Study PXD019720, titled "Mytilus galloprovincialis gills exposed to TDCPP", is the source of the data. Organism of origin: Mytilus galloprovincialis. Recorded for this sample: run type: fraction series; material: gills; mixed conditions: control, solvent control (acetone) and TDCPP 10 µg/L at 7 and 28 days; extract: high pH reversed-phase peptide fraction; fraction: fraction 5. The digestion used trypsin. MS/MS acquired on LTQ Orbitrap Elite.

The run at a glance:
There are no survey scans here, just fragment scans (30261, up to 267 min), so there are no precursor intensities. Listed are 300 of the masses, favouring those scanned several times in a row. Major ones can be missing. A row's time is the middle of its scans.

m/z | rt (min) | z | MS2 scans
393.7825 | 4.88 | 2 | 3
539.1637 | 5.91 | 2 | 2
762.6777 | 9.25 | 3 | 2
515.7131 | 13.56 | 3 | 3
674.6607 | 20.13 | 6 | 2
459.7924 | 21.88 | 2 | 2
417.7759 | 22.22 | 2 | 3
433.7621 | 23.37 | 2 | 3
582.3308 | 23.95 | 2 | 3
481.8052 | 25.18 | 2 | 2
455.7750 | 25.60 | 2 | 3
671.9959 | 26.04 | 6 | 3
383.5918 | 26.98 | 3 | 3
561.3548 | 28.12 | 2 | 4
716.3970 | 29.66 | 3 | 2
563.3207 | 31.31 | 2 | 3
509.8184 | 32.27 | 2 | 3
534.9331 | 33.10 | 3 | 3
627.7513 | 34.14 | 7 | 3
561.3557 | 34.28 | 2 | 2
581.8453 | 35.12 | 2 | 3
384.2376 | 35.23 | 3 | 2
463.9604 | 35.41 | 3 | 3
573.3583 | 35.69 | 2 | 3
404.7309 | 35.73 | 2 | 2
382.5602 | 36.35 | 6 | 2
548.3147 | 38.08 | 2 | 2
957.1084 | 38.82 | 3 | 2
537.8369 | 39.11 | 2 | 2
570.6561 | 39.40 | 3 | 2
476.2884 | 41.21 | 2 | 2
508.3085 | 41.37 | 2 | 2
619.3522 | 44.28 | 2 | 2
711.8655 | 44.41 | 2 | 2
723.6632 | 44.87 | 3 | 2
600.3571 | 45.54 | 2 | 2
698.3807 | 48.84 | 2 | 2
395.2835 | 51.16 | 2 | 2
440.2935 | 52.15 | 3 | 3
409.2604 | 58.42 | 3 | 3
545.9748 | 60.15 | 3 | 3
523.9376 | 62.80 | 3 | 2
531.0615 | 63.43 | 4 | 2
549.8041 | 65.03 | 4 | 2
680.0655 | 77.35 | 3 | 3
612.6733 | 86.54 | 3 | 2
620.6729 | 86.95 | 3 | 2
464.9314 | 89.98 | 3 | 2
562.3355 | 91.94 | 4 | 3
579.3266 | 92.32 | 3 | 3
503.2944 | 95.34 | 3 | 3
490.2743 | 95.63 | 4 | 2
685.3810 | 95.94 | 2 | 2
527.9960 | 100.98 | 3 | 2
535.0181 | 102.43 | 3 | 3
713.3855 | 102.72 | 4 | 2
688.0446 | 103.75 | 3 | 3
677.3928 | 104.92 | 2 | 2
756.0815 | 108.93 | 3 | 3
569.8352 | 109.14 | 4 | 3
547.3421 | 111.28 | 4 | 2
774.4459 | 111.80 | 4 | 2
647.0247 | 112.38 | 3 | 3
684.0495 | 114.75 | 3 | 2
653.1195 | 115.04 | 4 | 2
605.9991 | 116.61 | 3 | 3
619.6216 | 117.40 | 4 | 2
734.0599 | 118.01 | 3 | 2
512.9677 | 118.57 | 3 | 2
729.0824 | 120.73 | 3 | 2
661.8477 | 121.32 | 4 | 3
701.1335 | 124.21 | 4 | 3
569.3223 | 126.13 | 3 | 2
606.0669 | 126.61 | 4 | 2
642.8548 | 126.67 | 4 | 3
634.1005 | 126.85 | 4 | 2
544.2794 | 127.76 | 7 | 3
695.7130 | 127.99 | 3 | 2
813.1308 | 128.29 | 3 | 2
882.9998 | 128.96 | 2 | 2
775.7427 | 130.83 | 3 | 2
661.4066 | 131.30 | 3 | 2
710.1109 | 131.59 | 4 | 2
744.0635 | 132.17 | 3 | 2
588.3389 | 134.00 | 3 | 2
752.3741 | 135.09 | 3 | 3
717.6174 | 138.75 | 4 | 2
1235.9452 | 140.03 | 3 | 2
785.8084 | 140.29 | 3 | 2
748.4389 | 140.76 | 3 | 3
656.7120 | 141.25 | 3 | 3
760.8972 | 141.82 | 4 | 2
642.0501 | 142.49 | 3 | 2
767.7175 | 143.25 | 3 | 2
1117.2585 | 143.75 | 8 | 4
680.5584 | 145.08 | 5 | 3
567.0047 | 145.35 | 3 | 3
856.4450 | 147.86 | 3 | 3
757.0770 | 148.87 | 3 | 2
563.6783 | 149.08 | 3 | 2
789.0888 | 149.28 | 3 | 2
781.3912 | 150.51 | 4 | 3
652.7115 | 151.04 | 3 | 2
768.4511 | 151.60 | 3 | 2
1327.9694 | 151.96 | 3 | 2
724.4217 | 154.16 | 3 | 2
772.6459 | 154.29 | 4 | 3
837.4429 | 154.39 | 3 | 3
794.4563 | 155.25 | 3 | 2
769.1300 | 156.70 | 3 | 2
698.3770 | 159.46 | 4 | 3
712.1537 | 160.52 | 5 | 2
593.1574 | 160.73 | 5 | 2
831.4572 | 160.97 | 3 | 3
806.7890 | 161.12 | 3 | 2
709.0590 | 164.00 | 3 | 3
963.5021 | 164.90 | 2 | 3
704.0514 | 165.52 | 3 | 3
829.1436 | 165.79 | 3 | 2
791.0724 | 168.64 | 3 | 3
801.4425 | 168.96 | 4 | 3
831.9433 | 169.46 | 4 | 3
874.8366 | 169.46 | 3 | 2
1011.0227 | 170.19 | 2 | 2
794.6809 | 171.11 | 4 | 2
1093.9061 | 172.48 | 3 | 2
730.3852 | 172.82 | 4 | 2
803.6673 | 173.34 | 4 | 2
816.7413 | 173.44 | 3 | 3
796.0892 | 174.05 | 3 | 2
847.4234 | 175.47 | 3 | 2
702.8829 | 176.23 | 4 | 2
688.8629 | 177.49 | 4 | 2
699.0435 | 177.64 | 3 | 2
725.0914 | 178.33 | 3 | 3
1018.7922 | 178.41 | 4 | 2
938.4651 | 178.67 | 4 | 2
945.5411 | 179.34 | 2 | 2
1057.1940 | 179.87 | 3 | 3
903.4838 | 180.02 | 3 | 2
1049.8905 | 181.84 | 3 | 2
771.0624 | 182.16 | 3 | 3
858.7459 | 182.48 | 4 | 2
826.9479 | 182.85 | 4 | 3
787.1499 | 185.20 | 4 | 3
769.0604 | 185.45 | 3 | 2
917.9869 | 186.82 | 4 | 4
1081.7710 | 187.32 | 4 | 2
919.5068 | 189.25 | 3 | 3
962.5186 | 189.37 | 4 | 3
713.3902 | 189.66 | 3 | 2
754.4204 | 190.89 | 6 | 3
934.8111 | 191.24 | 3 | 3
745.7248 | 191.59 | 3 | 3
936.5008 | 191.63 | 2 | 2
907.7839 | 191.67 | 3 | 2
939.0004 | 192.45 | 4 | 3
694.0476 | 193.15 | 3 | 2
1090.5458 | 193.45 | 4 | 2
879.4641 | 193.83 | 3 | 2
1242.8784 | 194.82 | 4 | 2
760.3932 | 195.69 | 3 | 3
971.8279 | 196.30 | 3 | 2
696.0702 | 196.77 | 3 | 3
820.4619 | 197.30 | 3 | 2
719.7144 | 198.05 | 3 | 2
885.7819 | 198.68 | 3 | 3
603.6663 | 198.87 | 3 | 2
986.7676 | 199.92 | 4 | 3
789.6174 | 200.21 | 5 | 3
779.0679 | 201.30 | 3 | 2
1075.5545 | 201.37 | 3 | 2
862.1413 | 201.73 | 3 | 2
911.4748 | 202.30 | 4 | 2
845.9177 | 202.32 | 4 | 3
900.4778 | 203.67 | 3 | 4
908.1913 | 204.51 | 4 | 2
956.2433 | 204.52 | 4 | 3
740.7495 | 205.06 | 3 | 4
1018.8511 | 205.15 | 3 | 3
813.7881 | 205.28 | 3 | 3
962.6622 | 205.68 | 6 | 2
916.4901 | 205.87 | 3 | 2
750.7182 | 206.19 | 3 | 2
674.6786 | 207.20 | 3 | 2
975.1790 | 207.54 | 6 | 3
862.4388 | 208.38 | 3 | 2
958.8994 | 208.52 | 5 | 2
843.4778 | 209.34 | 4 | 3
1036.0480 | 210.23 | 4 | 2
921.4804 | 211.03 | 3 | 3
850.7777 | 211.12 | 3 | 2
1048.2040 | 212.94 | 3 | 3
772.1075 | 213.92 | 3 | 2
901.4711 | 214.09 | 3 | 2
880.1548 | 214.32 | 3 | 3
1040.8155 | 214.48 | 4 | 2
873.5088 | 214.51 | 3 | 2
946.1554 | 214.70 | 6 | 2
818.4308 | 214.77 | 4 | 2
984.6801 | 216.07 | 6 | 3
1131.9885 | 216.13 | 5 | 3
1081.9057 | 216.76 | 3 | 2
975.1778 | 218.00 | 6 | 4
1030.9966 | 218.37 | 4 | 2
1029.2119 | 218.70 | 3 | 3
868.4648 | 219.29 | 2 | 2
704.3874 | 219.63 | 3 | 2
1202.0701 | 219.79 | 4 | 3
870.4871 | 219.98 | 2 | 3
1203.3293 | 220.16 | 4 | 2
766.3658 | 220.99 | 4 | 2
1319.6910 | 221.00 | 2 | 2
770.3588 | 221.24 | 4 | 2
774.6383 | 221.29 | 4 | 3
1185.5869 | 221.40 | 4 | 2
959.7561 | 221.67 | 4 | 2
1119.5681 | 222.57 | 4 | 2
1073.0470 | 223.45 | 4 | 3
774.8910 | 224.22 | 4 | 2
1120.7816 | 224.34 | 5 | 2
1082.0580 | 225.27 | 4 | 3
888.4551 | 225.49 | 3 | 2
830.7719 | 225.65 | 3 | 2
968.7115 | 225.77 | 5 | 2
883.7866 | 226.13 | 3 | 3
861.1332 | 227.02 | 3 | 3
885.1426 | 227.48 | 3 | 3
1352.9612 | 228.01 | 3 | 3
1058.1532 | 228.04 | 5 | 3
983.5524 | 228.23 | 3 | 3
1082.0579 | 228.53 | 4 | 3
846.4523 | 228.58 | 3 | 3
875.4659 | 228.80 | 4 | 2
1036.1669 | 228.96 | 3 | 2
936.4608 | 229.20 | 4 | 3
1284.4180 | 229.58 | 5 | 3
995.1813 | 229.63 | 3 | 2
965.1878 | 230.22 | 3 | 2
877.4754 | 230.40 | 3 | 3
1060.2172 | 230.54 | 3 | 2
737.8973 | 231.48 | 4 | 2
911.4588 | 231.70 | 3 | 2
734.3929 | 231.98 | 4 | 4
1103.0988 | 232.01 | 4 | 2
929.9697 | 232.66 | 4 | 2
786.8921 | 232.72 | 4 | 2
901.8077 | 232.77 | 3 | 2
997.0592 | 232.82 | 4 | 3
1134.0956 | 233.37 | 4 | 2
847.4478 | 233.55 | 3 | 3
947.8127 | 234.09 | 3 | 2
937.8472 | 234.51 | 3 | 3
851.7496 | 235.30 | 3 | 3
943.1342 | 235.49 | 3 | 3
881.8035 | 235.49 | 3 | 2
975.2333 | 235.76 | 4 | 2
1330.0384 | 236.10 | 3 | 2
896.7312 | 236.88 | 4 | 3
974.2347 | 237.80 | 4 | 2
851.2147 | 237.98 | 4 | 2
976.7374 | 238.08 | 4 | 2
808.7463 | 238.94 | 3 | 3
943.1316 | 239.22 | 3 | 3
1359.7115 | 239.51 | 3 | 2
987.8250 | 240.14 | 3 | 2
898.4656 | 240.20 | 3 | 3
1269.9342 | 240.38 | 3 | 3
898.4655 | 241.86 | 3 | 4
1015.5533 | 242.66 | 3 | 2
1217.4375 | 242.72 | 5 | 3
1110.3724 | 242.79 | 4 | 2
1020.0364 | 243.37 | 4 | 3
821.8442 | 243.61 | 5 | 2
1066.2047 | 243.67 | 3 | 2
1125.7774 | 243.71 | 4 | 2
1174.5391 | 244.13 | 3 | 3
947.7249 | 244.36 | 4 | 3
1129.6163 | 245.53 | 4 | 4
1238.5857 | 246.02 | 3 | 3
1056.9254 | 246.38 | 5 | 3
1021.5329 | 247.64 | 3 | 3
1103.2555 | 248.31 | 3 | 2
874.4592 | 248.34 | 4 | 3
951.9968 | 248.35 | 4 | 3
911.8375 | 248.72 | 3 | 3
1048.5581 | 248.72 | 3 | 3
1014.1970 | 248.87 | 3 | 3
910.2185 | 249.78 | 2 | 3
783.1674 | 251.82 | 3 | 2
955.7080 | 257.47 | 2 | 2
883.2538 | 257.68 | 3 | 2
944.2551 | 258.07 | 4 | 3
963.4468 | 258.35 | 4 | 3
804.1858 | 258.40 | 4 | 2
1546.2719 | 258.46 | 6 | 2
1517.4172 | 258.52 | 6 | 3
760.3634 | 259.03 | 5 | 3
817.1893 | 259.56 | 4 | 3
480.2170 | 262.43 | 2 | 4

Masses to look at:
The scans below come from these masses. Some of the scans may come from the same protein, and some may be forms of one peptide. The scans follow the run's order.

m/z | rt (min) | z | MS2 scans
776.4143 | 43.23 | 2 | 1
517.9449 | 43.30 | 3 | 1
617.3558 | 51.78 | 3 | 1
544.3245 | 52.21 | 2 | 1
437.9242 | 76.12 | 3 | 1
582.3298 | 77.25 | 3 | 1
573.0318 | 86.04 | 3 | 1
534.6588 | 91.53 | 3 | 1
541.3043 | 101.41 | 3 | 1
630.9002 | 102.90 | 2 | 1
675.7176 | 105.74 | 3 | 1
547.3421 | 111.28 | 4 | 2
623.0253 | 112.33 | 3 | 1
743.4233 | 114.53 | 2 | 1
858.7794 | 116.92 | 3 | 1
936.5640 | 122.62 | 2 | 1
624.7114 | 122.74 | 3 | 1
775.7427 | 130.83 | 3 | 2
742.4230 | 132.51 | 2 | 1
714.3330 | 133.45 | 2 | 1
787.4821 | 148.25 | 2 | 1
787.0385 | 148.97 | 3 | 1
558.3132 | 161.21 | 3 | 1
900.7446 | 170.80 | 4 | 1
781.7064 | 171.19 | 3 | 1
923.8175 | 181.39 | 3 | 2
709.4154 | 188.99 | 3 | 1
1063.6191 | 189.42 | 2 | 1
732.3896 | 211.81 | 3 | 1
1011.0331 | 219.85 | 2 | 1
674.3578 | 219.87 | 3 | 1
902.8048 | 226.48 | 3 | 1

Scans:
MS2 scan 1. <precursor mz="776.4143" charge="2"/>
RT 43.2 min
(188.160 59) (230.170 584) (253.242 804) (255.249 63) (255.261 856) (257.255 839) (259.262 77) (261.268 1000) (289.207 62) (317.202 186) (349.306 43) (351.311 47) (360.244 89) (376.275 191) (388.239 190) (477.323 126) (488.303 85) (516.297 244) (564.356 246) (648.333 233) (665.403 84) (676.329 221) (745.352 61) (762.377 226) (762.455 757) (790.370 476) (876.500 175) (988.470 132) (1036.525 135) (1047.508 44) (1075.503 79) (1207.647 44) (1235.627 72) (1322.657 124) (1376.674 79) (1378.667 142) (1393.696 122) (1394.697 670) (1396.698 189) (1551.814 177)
Matched peaks: 376.275 (y1), 477.323 (y2), 564.356 (y3), 665.403 (y4), 762.455 (y5), 876.500 (y6), 1036.525 (y7), 1235.627 (y9), 317.202 (b1), 388.239 (b2), 516.297 (b3), 676.329 (b4), 790.370 (b5), 988.470 (b7), 1075.503 (b8), 289.207 (a1), 360.244 (a2), 488.303 (a3), 648.333 (a4), 762.377 (a5), 1047.508 (a8), 1551.814 (prec), 230.170 (tag ion)
Proposed sequence: [TMT6plex]-SAQC[Carbamidomethyl]NPTSTK[TMT6plex]
Assignment confidence: confident, 99%

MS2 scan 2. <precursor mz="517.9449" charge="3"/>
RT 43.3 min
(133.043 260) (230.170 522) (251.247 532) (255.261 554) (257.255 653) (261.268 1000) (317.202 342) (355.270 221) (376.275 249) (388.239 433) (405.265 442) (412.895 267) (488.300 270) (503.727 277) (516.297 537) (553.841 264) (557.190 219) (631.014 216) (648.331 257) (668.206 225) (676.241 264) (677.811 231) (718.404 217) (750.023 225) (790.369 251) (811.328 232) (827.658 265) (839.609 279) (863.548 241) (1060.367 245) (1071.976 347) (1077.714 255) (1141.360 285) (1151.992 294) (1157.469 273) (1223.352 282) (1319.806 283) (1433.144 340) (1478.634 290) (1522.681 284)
Same neutral mass as scan 1, at another charge and at about the same time. The peaks in common include scan 1's b1, b2, b3, b5 and y1.
Matched peaks: 376.275 (y1), 317.202 (b1), 388.239 (b2), 516.297 (b3), 790.369 (b5), 488.300 (a3), 133.043 (imm(C(cam))), 230.170 (tag ion)
Proposed sequence: [TMT6plex]-SAQC[Carbamidomethyl]NPTSTK[TMT6plex]
Assignment confidence: confident, 98%

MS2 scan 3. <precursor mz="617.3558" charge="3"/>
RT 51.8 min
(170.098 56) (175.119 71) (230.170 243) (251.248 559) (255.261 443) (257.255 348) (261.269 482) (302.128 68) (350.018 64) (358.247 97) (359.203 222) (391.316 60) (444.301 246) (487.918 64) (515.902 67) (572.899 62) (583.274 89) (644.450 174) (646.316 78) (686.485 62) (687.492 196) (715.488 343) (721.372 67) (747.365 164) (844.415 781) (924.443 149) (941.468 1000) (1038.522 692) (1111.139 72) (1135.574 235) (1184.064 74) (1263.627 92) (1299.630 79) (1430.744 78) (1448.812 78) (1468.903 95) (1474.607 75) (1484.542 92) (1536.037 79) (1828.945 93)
Matched peaks: 175.119 (y1), 359.203 (y3), 646.316 (y6), 747.365 (y7), 844.415 (y8), 941.468 (y9), 1038.522 (y10), 1135.574 (y11), 1263.627 (y13), 644.450 (b2), 715.488 (b3), 358.247 (b3 2+), 924.443 (y9-NH3), 687.492 (a3), 583.274 (internal PPTASE), 230.170 (tag ion)
Proposed sequence: [TMT6plex]-K[TMT6plex]GAPPPPTASEPSR
Assignment confidence: confident, 99%

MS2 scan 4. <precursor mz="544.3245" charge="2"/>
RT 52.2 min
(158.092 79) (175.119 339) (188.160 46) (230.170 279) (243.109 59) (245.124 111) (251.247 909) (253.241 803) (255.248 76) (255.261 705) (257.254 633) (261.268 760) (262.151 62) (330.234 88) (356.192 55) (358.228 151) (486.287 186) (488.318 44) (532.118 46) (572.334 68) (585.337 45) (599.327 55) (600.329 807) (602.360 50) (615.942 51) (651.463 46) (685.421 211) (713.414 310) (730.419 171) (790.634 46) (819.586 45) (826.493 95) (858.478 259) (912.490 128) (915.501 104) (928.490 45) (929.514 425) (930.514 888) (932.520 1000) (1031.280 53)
Matched peaks: 175.119 (y1), 262.151 (y2), 488.318 (y4), 602.360 (y5), 730.419 (y6), 358.228 (b1), 486.287 (b2), 600.329 (b3), 713.414 (b4), 826.493 (b5), 158.092 (y1-NH3), 245.124 (y2-NH3), 585.337 (y5-NH3), 330.234 (a1), 572.334 (a3), 685.421 (a4), 356.192 (internal QNL), 230.170 (tag ion)
Proposed sequence: [TMT6plex]-QQNLISR
Assignment confidence: confident, 99%

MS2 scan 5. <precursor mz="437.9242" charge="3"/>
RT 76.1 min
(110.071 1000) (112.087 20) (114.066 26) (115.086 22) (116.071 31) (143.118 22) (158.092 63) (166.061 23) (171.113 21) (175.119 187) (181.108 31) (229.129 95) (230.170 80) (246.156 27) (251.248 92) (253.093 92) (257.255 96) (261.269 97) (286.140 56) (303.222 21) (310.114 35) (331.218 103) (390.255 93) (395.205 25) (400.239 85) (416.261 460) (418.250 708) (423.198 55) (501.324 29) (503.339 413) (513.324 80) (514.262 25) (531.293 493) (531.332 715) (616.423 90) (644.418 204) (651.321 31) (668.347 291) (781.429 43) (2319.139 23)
Matched peaks: 175.119 (y1), 246.156 (y2), 416.261 (y4), 531.293 (y5), 668.347 (y6), 781.429 (y7), 331.218 (b1), 418.250 (b2), 531.332 (b3), 644.418 (b4), 158.092 (y1-NH3), 229.129 (y2-NH3), 514.262 (y5-NH3), 651.321 (y6-NH3), 400.239 (b2-H2O), 513.324 (b3-H2O), 303.222 (a1), 390.255 (a2), 503.339 (a3), 616.423 (a4), 143.118 (internal GL-CO), 171.113 (internal GL), 253.093 (internal HD), 286.140 (internal DGL), 310.114 (internal HDG), 423.198 (internal IHDG), 110.071 (imm(H)), 112.087 (imm(R-NH3)), 230.170 (tag ion)
Proposed sequence: [TMT6plex]-TSLIHDGLAR
Assignment confidence: confident, 99%

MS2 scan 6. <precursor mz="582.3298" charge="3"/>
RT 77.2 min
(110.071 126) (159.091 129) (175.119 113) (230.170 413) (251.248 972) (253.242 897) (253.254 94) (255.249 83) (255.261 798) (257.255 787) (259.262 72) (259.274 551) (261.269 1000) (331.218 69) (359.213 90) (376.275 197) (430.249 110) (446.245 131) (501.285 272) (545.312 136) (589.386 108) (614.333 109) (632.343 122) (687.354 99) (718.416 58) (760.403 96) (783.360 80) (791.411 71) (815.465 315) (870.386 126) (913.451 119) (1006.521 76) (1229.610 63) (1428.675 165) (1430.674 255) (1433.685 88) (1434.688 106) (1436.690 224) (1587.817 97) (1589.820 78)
Matched peaks: 376.275 (y1), 589.386 (y3), 359.213 (b1), 430.249 (b2), 501.285 (b3), 614.333 (y8-NH3 2+), 331.218 (a1), 159.091 (imm(W)), 230.170 (tag ion)
Proposed sequence: [TMT6plex]-EAAWSRPENVK[TMT6plex]
Assignment confidence: probable, 90%

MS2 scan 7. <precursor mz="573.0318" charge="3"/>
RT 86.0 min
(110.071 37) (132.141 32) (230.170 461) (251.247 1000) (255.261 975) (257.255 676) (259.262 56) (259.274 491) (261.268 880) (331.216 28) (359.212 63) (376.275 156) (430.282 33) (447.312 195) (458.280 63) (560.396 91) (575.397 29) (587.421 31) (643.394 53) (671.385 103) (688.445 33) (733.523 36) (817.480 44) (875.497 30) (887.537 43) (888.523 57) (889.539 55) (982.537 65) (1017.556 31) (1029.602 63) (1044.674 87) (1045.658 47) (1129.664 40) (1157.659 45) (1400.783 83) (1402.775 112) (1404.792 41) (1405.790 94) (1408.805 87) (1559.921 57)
Matched peaks: 376.275 (y1), 447.312 (y2), 560.396 (y3), 688.445 (y4), 817.480 (y5), 888.523 (y6), 1017.556 (y7), 587.421 (b1), 430.282 (y2-NH3), 230.170 (tag ion)
Proposed sequence: [TMT6plex]-K[TMT6plex]LEAEQIAK[TMT6plex]
Assignment confidence: probable, 90%

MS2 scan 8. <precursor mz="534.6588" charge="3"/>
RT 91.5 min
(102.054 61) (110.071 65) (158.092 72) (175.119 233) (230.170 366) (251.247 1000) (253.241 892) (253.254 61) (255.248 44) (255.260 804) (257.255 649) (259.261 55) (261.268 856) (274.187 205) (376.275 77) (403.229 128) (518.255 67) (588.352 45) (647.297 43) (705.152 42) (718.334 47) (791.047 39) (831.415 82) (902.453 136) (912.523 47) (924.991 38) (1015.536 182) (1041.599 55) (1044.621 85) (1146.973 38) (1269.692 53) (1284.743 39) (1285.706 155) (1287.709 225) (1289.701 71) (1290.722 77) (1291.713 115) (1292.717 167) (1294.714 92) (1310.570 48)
Matched peaks: 175.119 (y1), 274.187 (y2), 403.229 (y3), 518.255 (y4), 647.297 (y5), 718.334 (y6), 831.415 (y7), 902.453 (y8), 1015.536 (y9), 158.092 (y1-NH3), 102.054 (imm(E)), 230.170 (tag ion)
Proposed sequence: [TMT6plex]-K[TMT6plex]LALAEDEVR
Assignment confidence: confident, 99%

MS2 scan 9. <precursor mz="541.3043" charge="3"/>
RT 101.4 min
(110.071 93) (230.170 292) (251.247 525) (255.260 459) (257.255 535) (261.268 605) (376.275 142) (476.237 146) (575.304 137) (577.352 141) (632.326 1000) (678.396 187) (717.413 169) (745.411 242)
Matched peaks: 376.275 (y1), 577.352 (y4), 678.396 (y5), 476.237 (b2), 575.304 (b3), 632.326 (b4), 745.411 (b5), 717.413 (a5), 230.170 (tag ion)
Proposed sequence: [TMT6plex]-DMVGIAQTGSGK[TMT6plex]
Assignment confidence: confident, 99%

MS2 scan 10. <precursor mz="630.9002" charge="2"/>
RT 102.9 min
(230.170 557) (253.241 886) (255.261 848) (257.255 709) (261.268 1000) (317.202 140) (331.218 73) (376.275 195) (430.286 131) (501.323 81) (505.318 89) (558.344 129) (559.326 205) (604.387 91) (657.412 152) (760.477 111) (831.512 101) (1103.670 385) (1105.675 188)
Matched peaks: 376.275 (y1), 505.318 (y2), 604.387 (y3), 760.477 (y5), 831.512 (y6), 317.202 (b1), 430.286 (b2), 501.323 (b3), 558.344 (b4), 657.412 (b5), 230.170 (tag ion)
Proposed sequence: [TMT6plex]-SLAGVVEK[TMT6plex]
Assignment confidence: probable, 95%

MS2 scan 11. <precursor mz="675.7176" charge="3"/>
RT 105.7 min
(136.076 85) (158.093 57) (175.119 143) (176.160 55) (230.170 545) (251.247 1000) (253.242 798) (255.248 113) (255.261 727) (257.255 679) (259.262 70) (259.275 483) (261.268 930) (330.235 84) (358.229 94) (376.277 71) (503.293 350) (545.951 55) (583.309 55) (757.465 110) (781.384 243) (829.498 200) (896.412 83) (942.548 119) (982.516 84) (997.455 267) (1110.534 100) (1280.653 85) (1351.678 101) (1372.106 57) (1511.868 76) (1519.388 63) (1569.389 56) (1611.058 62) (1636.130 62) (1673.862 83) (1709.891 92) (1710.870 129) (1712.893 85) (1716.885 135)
Matched peaks: 175.119 (y1), 503.293 (y4), 781.384 (y6), 896.412 (y7), 997.455 (y8), 1110.534 (y9), 1280.653 (y11), 1351.678 (y12), 158.093 (y1-NH3), 136.076 (imm(Y)), 230.170 (tag ion)
Proposed sequence: [TMT6plex]-SK[TMT6plex]AGLLTDYDTQVR
Assignment confidence: confident, 99%

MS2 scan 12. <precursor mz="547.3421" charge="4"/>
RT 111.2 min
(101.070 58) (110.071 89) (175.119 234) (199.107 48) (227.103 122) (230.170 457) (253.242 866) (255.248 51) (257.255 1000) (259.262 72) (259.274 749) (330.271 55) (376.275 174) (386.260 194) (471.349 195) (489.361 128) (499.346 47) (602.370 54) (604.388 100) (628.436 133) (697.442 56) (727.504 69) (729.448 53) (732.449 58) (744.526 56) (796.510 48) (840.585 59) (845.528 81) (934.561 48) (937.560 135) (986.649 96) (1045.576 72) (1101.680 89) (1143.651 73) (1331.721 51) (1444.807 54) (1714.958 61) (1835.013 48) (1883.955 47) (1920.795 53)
Matched peaks: 175.119 (y1), 744.526 (y4), 986.649 (y6), 1101.680 (y7), 628.436 (y3-NH3), 727.504 (y4-NH3), 840.585 (y5-NH3), 101.070 (imm(Q)), 230.170 (tag ion)
Proposed sequence: [TMT6plex]-K[TMT6plex]LADAQDEIVK[TMT6plex]LR
Assignment confidence: probable, 90%

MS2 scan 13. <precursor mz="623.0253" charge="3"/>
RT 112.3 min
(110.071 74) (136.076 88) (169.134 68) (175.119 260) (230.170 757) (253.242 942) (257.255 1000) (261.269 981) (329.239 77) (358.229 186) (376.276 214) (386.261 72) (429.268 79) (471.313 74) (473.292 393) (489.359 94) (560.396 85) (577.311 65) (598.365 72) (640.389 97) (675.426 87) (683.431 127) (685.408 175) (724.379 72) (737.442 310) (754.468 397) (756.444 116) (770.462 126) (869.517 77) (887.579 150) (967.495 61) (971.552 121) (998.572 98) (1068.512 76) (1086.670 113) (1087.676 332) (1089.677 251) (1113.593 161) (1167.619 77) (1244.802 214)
Matched peaks: 175.119 (y1), 754.468 (y6), 329.239 (b1), 386.261 (b2), 473.292 (b3), 683.431 (b5), 770.462 (b6), 998.572 (b8), 1113.593 (b9), 640.389 (y5-NH3), 737.442 (y6-NH3), 967.495 (y8-NH3), 1167.619 (y10-NH3), 230.170 (tag ion)
Proposed sequence: [TMT6plex]-VGSPLSIDDPVQRVR
Assignment confidence: confident, 99%

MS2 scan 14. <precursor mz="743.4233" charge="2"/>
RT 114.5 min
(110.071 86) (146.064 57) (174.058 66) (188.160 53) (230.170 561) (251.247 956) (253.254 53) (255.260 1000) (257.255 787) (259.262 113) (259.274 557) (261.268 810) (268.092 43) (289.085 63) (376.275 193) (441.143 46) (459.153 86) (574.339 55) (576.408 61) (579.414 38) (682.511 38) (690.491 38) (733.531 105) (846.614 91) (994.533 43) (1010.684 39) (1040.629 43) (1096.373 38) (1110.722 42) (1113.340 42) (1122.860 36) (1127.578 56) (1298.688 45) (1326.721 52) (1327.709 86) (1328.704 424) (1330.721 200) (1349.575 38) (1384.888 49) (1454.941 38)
Matched peaks: 376.275 (y1), 733.531 (y2), 846.614 (y3), 1110.722 (y5), 174.058 (b1), 289.085 (b2), 459.153 (b4-H2O), 146.064 (a1), 230.170 (tag ion)
Proposed sequence: [Acetyl]-MDSTYLK[TMT6plex]K[TMT6plex]
Assignment confidence: probable, 90%

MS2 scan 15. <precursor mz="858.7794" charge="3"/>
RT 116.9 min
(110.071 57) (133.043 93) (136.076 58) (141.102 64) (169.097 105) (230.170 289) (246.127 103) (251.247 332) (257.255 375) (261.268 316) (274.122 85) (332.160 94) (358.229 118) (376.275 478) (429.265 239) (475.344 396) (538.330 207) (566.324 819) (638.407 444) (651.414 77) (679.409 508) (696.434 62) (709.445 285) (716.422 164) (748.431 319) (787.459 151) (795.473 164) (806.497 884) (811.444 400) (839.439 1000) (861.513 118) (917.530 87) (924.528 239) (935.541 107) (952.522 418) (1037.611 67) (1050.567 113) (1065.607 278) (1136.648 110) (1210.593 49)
Matched peaks: 376.275 (y1), 475.344 (y2), 638.407 (y3), 709.445 (y4), 806.497 (y5), 935.541 (y6), 1050.567 (y7), 1210.593 (y8), 358.229 (b1), 429.265 (b2), 566.324 (b3), 679.409 (b4), 839.439 (b5), 952.522 (b6), 1065.607 (b7), 1136.648 (b8), 917.530 (y6-H2O), 538.330 (a3), 651.414 (a4), 811.444 (a5), 924.528 (a6), 1037.611 (a7), 141.102 (internal PA-CO), 169.097 (internal PA), 246.127 (internal LC[Carbamidomethyl]-CO), 274.122 (internal LC[Carbamidomethyl]), 332.160 (internal PAY), 110.071 (imm(H)), 133.043 (imm(C(cam))), 136.076 (imm(Y)), 230.170 (tag ion)
Proposed sequence: [TMT6plex]-QAHLC[Carbamidomethyl]ILANNC[Carbamidomethyl]DEPAYVK[TMT6plex]
Assignment confidence: confident, 99%

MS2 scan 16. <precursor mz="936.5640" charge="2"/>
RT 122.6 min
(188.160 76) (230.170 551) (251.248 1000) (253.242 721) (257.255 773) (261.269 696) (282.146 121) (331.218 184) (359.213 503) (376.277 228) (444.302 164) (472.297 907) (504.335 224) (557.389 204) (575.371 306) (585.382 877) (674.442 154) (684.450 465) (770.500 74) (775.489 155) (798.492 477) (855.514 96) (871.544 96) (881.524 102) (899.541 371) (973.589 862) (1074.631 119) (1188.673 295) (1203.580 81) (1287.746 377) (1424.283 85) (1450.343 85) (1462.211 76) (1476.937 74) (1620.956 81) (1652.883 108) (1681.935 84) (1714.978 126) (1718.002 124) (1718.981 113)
Matched peaks: 376.277 (y1), 504.335 (y2), 575.371 (y3), 674.442 (y4), 775.489 (y5), 973.589 (y7), 1074.631 (y8), 1188.673 (y9), 1287.746 (y10), 359.213 (b1), 472.297 (b2), 585.382 (b3), 684.450 (b4), 798.492 (b5), 899.541 (b6), 881.524 (b6-H2O), 331.218 (a1), 444.302 (a2), 557.389 (a3), 770.500 (a5), 871.544 (a6), 230.170 (tag ion)
Proposed sequence: [TMT6plex]-ELIVNTPTTVAQK[TMT6plex]
Assignment confidence: confident, 99%

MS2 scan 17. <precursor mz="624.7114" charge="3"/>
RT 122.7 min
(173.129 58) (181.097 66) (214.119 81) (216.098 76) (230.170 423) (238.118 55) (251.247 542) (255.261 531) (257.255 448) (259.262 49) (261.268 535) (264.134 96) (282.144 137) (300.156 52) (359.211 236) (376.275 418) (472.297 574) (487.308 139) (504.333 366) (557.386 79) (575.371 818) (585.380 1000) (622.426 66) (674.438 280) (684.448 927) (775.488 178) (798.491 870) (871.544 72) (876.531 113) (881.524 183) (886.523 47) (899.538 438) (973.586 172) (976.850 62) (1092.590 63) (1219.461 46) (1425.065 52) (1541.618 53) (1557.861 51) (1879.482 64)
Same neutral mass as scan 16, at another charge and at about the same time. Recurring here: scan 16's b5, b6, y1, y2, y3, y4, y5 and y7.
Matched peaks: 376.275 (y1), 504.333 (y2), 575.371 (y3), 674.438 (y4), 775.488 (y5), 876.531 (y6), 973.586 (y7), 359.211 (b1), 472.297 (b2), 585.380 (b3), 684.448 (b4), 798.491 (b5), 899.538 (b6), 487.308 (y2-NH3), 881.524 (b6-H2O), 557.386 (a3), 871.544 (a6), 214.119 (internal VN), 216.098 (internal NT), 282.144 (internal TPT-H2O), 300.156 (internal TPT), 230.170 (tag ion)
Proposed sequence: [TMT6plex]-ELIVNTPTTVAQK[TMT6plex]
Assignment confidence: confident, 99%

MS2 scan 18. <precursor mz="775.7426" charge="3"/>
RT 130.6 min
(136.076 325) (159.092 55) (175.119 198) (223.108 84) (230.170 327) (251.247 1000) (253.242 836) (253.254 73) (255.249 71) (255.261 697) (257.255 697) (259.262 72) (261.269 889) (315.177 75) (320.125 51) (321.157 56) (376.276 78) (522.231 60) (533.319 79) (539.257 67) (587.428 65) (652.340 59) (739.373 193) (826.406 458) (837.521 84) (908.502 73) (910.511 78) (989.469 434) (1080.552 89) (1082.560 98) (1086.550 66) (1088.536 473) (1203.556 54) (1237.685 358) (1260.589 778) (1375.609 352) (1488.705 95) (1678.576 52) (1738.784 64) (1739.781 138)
Matched peaks: 175.119 (y1), 539.257 (y4), 652.340 (y5), 739.373 (y6), 826.406 (y7), 989.469 (y8), 1088.536 (y9), 1203.556 (y10), 1260.589 (y11), 1375.609 (y12), 1488.705 (y13), 1738.784 (y15), 587.428 (b1), 837.521 (b3), 533.319 (b5 2+), 1237.685 (b7), 321.157 (y2-NH3), 522.231 (y4-NH3), 136.076 (imm(Y)), 230.170 (tag ion)
Proposed sequence: [TMT6plex]-K[TMT6plex]SYLDGDVYSSLNSYR
Assignment confidence: confident, 99%

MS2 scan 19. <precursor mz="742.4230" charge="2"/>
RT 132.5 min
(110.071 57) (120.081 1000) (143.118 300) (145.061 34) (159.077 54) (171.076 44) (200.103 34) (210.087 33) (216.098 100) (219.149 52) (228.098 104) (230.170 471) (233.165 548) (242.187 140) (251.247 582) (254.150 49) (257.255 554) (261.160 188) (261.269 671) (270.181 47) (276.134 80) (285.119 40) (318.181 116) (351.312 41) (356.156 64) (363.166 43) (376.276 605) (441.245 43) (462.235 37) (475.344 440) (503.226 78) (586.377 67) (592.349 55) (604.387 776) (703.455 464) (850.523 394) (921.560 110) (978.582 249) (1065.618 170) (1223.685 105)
Matched peaks: 376.276 (y1), 475.344 (y2), 604.387 (y3), 703.455 (y4), 850.523 (y5), 921.560 (y6), 978.582 (y7), 1065.618 (y8), 1223.685 (y10), 261.160 (b2), 318.181 (b3), 586.377 (y3-H2O), 233.165 (a2), 145.061 (internal SG), 159.077 (internal GT), 216.098 (internal SGA), 276.134 (internal GAF), 363.166 (internal SGAF), 120.081 (imm(F)), 230.170 (tag ion)
Proposed sequence: FLGTSGAFVEVK[TMT6plex]
Assignment confidence: confident, 99%

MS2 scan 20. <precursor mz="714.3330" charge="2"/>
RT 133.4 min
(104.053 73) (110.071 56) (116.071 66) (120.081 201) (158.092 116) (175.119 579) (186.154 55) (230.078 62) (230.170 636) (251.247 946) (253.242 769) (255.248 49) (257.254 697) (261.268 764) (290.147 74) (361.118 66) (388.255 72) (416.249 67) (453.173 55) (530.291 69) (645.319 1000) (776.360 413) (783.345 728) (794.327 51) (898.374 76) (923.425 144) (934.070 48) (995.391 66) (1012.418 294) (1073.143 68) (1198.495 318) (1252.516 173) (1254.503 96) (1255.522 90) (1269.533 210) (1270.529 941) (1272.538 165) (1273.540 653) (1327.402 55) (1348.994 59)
Matched peaks: 175.119 (y1), 290.147 (y2), 783.345 (y6), 898.374 (y7), 1012.418 (y8), 416.249 (b1), 530.291 (b2), 645.319 (b3), 776.360 (b4), 923.425 (b5), 158.092 (y1-NH3), 995.391 (y8-NH3), 388.255 (a1), 361.118 (internal NDM), 104.053 (imm(M)), 120.081 (imm(F)), 230.170 (tag ion)
Proposed sequence: [TMT6plex]-WNDMFSQDR
Assignment confidence: confident, 99%

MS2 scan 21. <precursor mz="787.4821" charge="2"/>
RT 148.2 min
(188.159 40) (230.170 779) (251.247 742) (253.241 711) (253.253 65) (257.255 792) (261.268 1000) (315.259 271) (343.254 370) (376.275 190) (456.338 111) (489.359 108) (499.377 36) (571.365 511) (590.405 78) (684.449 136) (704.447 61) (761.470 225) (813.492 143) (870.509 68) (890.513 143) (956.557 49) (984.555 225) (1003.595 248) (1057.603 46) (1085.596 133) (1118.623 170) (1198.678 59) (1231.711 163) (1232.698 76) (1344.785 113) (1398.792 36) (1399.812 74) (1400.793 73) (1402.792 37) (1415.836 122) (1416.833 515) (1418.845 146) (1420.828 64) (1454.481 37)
Matched peaks: 376.275 (y1), 489.359 (y2), 590.405 (y3), 704.447 (y4), 761.470 (y5), 890.513 (y6), 1003.595 (y7), 1118.623 (y8), 1231.711 (y9), 343.254 (b1), 456.338 (b2), 571.365 (b3), 684.449 (b4), 813.492 (b5), 870.509 (b6), 984.555 (b7), 1085.596 (b8), 1198.678 (b9), 315.259 (a1), 956.557 (a7), 1057.603 (a8), 230.170 (tag ion)
Proposed sequence: [TMT6plex]-IIDLEGNTLK[TMT6plex]
Assignment confidence: confident, 99%

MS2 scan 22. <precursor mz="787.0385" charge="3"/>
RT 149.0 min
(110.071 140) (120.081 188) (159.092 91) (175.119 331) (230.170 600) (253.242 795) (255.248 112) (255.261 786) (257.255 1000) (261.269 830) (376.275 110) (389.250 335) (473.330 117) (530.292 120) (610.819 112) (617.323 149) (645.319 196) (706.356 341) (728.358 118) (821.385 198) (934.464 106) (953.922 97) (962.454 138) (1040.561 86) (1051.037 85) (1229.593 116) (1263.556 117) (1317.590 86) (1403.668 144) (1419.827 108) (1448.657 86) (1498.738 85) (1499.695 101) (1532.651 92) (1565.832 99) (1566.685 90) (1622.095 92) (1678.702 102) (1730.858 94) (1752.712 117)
Against scan 20, the neutral mass is about 931.44 Da heavier. Shared peaks include scan 20's b2, b3 and y1.
Matched peaks: 175.119 (y1), 389.250 (y3), 706.356 (y6), 821.385 (y7), 934.464 (y8), 530.292 (b2), 645.319 (b3), 1403.668 (y12-NH3), 728.358 (b4-CH4SO), 962.454 (b6-CH4SO), 617.323 (a3), 120.081 (imm(F)), 159.092 (imm(W)), 230.170 (tag ion)
Proposed sequence: [TMT6plex]-WNDM[Oxidation]FSQDRLDAMDTLR
Assignment confidence: probable, 90%

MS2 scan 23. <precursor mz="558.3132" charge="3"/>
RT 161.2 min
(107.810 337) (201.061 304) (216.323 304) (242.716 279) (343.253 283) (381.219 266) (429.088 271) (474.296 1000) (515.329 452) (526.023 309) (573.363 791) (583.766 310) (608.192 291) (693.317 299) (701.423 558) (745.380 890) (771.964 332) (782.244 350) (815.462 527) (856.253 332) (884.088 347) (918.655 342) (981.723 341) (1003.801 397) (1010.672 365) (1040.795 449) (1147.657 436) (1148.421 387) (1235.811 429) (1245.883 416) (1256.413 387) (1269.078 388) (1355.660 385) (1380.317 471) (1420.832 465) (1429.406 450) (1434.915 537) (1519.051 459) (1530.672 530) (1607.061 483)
Matched peaks: 515.329 (y4), 745.380 (y6), 343.253 (b1), 474.296 (b2), 573.363 (b3), 701.423 (b4), 815.462 (b5)
Proposed sequence: [TMT6plex]-IMVQNIDDVLQR
Assignment confidence: confident, 99%

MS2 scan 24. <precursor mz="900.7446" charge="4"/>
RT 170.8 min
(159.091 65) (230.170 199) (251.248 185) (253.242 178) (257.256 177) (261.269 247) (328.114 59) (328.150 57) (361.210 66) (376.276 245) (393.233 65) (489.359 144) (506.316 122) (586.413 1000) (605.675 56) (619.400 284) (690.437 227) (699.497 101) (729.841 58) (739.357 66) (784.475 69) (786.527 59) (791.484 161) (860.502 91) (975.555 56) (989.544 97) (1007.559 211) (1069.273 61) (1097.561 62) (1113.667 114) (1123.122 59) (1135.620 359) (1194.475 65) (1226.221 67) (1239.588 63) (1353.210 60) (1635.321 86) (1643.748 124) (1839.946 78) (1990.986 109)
Matched peaks: 376.276 (y1), 489.359 (y2), 586.413 (y3), 699.497 (y4), 786.527 (y5), 1113.667 (y8), 393.233 (b1), 506.316 (b2), 619.400 (b3), 690.437 (b4), 791.484 (b5), 1007.559 (b7), 1135.620 (b8), 1353.210 (y21-NH3 2+), 860.502 (b6-H2O), 989.544 (b7-H2O), 328.150 (internal PTE), 159.091 (imm(W)), 230.170 (tag ion)
Proposed sequence: [TMT6plex]-YLIATSEQPIAAYHRDEWIPTESLPIK[TMT6plex]
Assignment confidence: confident, 99%

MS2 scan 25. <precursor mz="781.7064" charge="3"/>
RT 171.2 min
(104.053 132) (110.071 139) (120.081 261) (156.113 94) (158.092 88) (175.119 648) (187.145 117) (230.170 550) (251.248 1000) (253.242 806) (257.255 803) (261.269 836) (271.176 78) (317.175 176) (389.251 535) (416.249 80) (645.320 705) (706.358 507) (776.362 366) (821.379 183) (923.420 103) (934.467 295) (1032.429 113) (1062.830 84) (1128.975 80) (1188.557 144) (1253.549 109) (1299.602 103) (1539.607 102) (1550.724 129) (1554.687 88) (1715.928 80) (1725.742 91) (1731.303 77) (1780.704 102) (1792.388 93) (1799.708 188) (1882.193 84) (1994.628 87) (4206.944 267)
Against scan 22, this peptide measures about 16.00 Da lighter. Shared peaks include scan 22's b3, y1, y3, y6, y7 and y8.
Matched peaks: 175.119 (y1), 389.251 (y3), 706.358 (y6), 821.379 (y7), 934.467 (y8), 416.249 (b1), 645.320 (b3), 776.362 (b4), 923.420 (b5), 1253.549 (b8), 158.092 (y1-NH3), 271.176 (y2-NH3), 1188.557 (y10-NH3), 1550.724 (y13-NH3), 104.053 (imm(M)), 120.081 (imm(F)), 230.170 (tag ion)
Proposed sequence: [TMT6plex]-WNDMFSQDRLDAMDTLR
Assignment confidence: confident, 99%

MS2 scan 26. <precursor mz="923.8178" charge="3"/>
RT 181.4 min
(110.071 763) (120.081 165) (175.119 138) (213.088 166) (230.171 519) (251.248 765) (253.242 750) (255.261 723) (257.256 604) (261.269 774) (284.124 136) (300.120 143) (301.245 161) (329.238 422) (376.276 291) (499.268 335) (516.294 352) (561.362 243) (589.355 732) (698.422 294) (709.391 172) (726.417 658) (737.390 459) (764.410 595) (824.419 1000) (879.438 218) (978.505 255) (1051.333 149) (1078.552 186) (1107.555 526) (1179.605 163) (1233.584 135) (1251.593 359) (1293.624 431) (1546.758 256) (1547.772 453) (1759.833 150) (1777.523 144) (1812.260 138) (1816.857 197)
Matched peaks: 376.276 (y1), 1078.552 (y8), 1179.605 (y9), 737.390 (b4), 824.419 (b5), 1251.593 (b9), 1233.584 (b9-H2O), 709.391 (a4), 120.081 (imm(F)), 230.171 (tag ion)
Proposed sequence: [TMT6plex]-SLC[Carbamidomethyl]FSPDSQLLLTGSDDNTIK[TMT6plex]
Assignment confidence: probable, 90%

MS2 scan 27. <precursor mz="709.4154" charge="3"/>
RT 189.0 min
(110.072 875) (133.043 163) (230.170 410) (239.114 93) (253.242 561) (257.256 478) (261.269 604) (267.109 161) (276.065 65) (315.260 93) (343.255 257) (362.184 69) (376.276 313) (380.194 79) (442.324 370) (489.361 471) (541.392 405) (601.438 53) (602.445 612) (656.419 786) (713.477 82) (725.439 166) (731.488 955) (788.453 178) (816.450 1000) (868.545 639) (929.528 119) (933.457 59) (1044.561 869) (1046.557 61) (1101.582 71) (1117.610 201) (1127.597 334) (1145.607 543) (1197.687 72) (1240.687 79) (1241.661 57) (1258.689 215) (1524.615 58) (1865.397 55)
Matched peaks: 376.276 (y1), 489.361 (y2), 602.445 (y3), 731.488 (y4), 868.545 (y5), 343.255 (b1), 442.324 (b2), 541.392 (b3), 656.419 (b4), 816.450 (b5), 929.528 (b6), 1044.561 (b7), 1145.607 (b8), 1258.689 (b9), 713.477 (y4-H2O), 1127.597 (b8-H2O), 1240.687 (b9-H2O), 315.260 (a1), 788.453 (a5), 1117.610 (a8), 239.114 (internal HE-CO), 267.109 (internal HE), 276.065 (internal DC[Carbamidomethyl]), 362.184 (internal IHE-H2O), 380.194 (internal IHE), 110.072 (imm(H)), 133.043 (imm(C(cam))), 230.170 (tag ion)
Proposed sequence: [TMT6plex]-IVVDC[Carbamidomethyl]IDTIHELLK[TMT6plex]
Assignment confidence: confident, 99%

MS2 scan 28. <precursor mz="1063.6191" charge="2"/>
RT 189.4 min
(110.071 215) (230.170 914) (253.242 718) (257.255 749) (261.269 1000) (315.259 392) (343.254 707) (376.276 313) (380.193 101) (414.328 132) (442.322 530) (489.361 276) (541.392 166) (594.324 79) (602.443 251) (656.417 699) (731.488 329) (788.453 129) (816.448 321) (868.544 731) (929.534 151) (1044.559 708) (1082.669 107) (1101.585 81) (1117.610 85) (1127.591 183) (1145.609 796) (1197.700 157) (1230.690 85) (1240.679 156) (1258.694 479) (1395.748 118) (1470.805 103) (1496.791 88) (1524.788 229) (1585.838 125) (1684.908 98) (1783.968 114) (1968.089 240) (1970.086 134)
The same neutral mass as scan 27, at another charge and at about the same time. The peaks in common include scan 27's b7, b8, b9, y1, y2, y3, y4 and y5.
Matched peaks: 376.276 (y1), 489.361 (y2), 602.443 (y3), 731.488 (y4), 868.544 (y5), 1082.669 (y7), 1197.700 (y8), 1470.805 (y10), 1585.838 (y11), 1684.908 (y12), 1783.968 (y13), 343.254 (b1), 442.322 (b2), 541.392 (b3), 656.417 (b4), 816.448 (b5), 929.534 (b6), 1044.559 (b7), 1145.609 (b8), 1258.694 (b9), 1395.748 (b10), 1524.788 (b11), 1127.591 (b8-H2O), 1240.679 (b9-H2O), 315.259 (a1), 414.328 (a2), 788.453 (a5), 1117.610 (a8), 1230.690 (a9), 1496.791 (a11), 380.193 (internal IHE), 110.071 (imm(H)), 230.170 (tag ion)
Proposed sequence: [TMT6plex]-IVVDC[Carbamidomethyl]IDTIHELLK[TMT6plex]
Assignment confidence: confident, 99%

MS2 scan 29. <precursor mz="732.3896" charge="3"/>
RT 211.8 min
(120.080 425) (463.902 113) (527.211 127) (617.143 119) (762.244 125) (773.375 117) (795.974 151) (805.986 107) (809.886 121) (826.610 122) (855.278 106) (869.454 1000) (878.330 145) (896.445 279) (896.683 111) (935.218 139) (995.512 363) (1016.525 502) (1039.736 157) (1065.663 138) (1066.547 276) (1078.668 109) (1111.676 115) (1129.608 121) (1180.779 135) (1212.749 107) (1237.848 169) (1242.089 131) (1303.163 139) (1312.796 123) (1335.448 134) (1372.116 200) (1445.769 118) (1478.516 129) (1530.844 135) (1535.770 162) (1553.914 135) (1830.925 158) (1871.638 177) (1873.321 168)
Matched peaks: 896.445 (y8), 995.512 (y9), 1066.547 (y10), 869.454 (b6), 1016.525 (b7), 1129.608 (b8), 527.211 (internal PNEAD), 120.080 (imm(F))
Proposed sequence: [TMT6plex]-IPNEADFLAVYSTALGER
Assignment confidence: probable, 90%

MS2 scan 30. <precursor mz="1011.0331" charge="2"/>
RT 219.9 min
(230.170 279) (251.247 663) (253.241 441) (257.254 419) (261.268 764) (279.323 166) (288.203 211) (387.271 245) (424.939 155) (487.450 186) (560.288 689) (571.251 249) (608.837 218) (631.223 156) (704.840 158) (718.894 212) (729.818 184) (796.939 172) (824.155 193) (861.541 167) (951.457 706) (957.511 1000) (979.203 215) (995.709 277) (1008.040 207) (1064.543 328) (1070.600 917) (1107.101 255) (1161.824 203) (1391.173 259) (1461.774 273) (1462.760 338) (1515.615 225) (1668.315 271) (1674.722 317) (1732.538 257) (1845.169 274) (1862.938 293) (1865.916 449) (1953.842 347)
Matched peaks: 288.203 (y2), 387.271 (y3), 957.511 (y9), 1070.600 (y10), 1461.774 (y13), 560.288 (b3), 951.457 (b6), 1064.543 (b7), 571.251 (internal PGMVAD), 230.170 (tag ion)
Proposed sequence: [TMT6plex]-NTDLYDLPGMVADVLR
Assignment confidence: probable, 90%

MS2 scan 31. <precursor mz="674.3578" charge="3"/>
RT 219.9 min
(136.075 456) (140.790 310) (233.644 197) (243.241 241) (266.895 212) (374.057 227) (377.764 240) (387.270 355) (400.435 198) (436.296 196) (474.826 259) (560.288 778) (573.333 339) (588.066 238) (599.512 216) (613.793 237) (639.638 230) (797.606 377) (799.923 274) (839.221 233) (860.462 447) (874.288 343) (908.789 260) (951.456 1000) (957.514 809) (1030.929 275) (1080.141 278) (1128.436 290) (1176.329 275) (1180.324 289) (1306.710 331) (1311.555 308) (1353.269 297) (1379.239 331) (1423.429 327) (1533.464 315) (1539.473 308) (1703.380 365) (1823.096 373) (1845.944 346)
Same neutral mass as scan 30, at another charge and at about the same time. Recurring here: that scan's b3, b6, y3 and y9.
Matched peaks: 387.270 (y3), 573.333 (y5), 860.462 (y8), 957.514 (y9), 560.288 (b3), 951.456 (b6), 136.075 (imm(Y))
Proposed sequence: [TMT6plex]-NTDLYDLPGMVADVLR
Assignment confidence: probable, 90%

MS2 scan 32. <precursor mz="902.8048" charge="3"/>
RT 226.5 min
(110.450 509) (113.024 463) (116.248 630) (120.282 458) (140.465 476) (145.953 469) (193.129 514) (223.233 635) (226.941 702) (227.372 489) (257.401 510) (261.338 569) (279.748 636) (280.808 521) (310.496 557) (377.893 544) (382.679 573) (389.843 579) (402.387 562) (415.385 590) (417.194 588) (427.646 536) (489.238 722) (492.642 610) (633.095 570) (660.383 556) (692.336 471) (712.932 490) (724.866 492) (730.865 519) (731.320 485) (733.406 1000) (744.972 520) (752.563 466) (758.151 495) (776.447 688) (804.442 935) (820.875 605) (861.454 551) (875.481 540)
Matched peaks: 660.383 (y5), 861.454 (y7), 733.406 (b5), 804.442 (b6), 875.481 (b7), 417.194 (y3-NH3), 776.447 (a6)
Proposed sequence: [TMT6plex]-IFDAGAAQLGTEEAEINSILC[Carbamidomethyl]VR
Assignment confidence: possible, 60%

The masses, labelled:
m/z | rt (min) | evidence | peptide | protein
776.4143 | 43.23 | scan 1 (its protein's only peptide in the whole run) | [TMT6plex]-SAQC[Carbamidomethyl]NPTSTK[TMT6plex] | Uncharacterized protein (A0A8B6FVG8) (rests on one peptide)
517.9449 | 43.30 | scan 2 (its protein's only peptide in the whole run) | [TMT6plex]-SAQC[Carbamidomethyl]NPTSTK[TMT6plex] | Uncharacterized protein (A0A8B6FVG8) (rests on one peptide)
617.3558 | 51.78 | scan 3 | [TMT6plex]-K[TMT6plex]GAPPPPTASEPSR | Transcription elongation regulator 1 (A0A8B6FQY8)
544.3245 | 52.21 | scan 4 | [TMT6plex]-QQNLISR | Mitochondria-eating protein (A0A8B6E895)
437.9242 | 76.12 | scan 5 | [TMT6plex]-TSLIHDGLAR | 40S ribosomal protein S12 (A0A8B6D961)
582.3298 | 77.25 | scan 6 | [TMT6plex]-EAAWSRPENVK[TMT6plex] | Transcription elongation regulator 1 (A0A8B6FQY8)
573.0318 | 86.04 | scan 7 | [TMT6plex]-K[TMT6plex]LEAEQIAK[TMT6plex] | DPY30 domain-containing protein (A0A8B6HE47)
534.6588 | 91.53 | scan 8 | [TMT6plex]-K[TMT6plex]LALAEDEVR | Mitochondria-eating protein (A0A8B6E895)
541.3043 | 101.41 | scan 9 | [TMT6plex]-DMVGIAQTGSGK[TMT6plex] | RNA helicase (A0A3L5TU64)
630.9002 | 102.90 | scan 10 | [TMT6plex]-SLAGVVEK[TMT6plex] | a variant or close relative of B box-type domain-containing protein (A0A8B6GRQ3)
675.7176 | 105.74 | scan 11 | [TMT6plex]-SK[TMT6plex]AGLLTDYDTQVR | Mitochondria-eating protein (A0A8B6E895)
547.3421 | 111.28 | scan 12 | [TMT6plex]-K[TMT6plex]LADAQDEIVK[TMT6plex]LR | a variant or close relative of Mitochondria-eating protein (A0A8B6E895)
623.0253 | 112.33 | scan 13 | [TMT6plex]-VGSPLSIDDPVQRVR | Mitochondria-eating protein (A0A8B6E895)
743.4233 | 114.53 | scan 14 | [Acetyl]-MDSTYLK[TMT6plex]K[TMT6plex] | DPY30 domain-containing protein (A0A8B6HE47)
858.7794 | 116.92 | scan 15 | [TMT6plex]-QAHLC[Carbamidomethyl]ILANNC[Carbamidomethyl]DEPAYVK[TMT6plex] | 40S ribosomal protein S12 (A0A8B6D961)
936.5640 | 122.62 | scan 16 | [TMT6plex]-ELIVNTPTTVAQK[TMT6plex] | Acyl-coenzyme A oxidase (A0A8B6F498)
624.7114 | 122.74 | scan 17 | [TMT6plex]-ELIVNTPTTVAQK[TMT6plex] | Acyl-coenzyme A oxidase (A0A8B6F498)
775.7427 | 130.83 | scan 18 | [TMT6plex]-K[TMT6plex]SYLDGDVYSSLNSYR | a variant or close relative of Mitochondria-eating protein (A0A8B6E895)
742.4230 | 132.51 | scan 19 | FLGTSGAFVEVK[TMT6plex] | Dolichyl-diphosphooligosaccharide--protein glycosyltransferase subunit 2 (A0A8B6DX16)
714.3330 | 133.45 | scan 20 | [TMT6plex]-WNDMFSQDR | Mitochondria-eating protein (A0A8B6E895)
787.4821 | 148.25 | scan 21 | [TMT6plex]-IIDLEGNTLK[TMT6plex] | B box-type domain-containing protein (A0A8B6GRQ3)
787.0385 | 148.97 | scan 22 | [TMT6plex]-WNDM[Oxidation]FSQDRLDAMDTLR | Mitochondria-eating protein (A0A8B6E895)
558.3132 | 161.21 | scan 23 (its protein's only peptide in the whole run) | [TMT6plex]-IMVQNIDDVLQR | Vesicle-trafficking protein SEC22b (A0A8B6CZA2) (rests on one peptide)
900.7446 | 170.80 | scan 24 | [TMT6plex]-YLIATSEQPIAAYHRDEWIPTESLPIK[TMT6plex] | serine--tRNA ligase (A0A8B6DXE5)
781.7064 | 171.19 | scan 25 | [TMT6plex]-WNDMFSQDRLDAMDTLR | Mitochondria-eating protein (A0A8B6E895)
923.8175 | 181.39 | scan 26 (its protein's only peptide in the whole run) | [TMT6plex]-SLC[Carbamidomethyl]FSPDSQLLLTGSDDNTIK[TMT6plex] | WD repeat-containing protein 61 (A0A8B6GS64) (rests on one peptide)
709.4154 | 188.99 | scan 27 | [TMT6plex]-IVVDC[Carbamidomethyl]IDTIHELLK[TMT6plex] | Heterogeneous nuclear ribonucleoprotein K (A0A8B6C7D8)
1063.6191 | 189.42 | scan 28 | [TMT6plex]-IVVDC[Carbamidomethyl]IDTIHELLK[TMT6plex] | Heterogeneous nuclear ribonucleoprotein K (A0A8B6C7D8)
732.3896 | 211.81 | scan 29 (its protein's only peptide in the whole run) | [TMT6plex]-IPNEADFLAVYSTALGER | Caspase family p20 domain-containing protein (A0A8B6H770) (rests on one peptide)
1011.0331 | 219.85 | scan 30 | [TMT6plex]-NTDLYDLPGMVADVLR | Mitochondria-eating protein (A0A8B6E895)
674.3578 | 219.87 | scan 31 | [TMT6plex]-NTDLYDLPGMVADVLR | Mitochondria-eating protein (A0A8B6E895)
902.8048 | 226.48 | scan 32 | [TMT6plex]-IFDAGAAQLGTEEAEINSILC[Carbamidomethyl]VR (uncertain) | Annexin (A0A8B6DAC4), if the peptide is right

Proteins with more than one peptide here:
- Scans 3 and 6: 2 peptides of Transcription elongation regulator 1 (MGAL_10B061028, A0A8B6FQY8). These scans cover residues 217-227 and 972-985 of its 988 residues.
- Scans 4, 8, 11, 12, 13, 18, 20, 22, 25, 30 and 31: 9 peptides of Mitochondria-eating protein (MGAL_10B062351, A0A8B6E895) or of its close relatives.
- Scans 5 and 15: 2 peptides of 40S ribosomal protein S12 (MGAL_10B089886, A0A8B6D961). These scans cover residues 30-39 and 52-69 of its 138 residues.
- Scans 7 and 14: 2 peptides of DPY30 domain-containing protein (MGAL_10B061985, A0A8B6HE47). These scans cover residues 1-8 and 75-83 of its 166 residues.
- Scans 10 and 21: 2 peptides of B box-type domain-containing protein (MGAL_10B065804, A0A8B6GRQ3) or of its close relatives.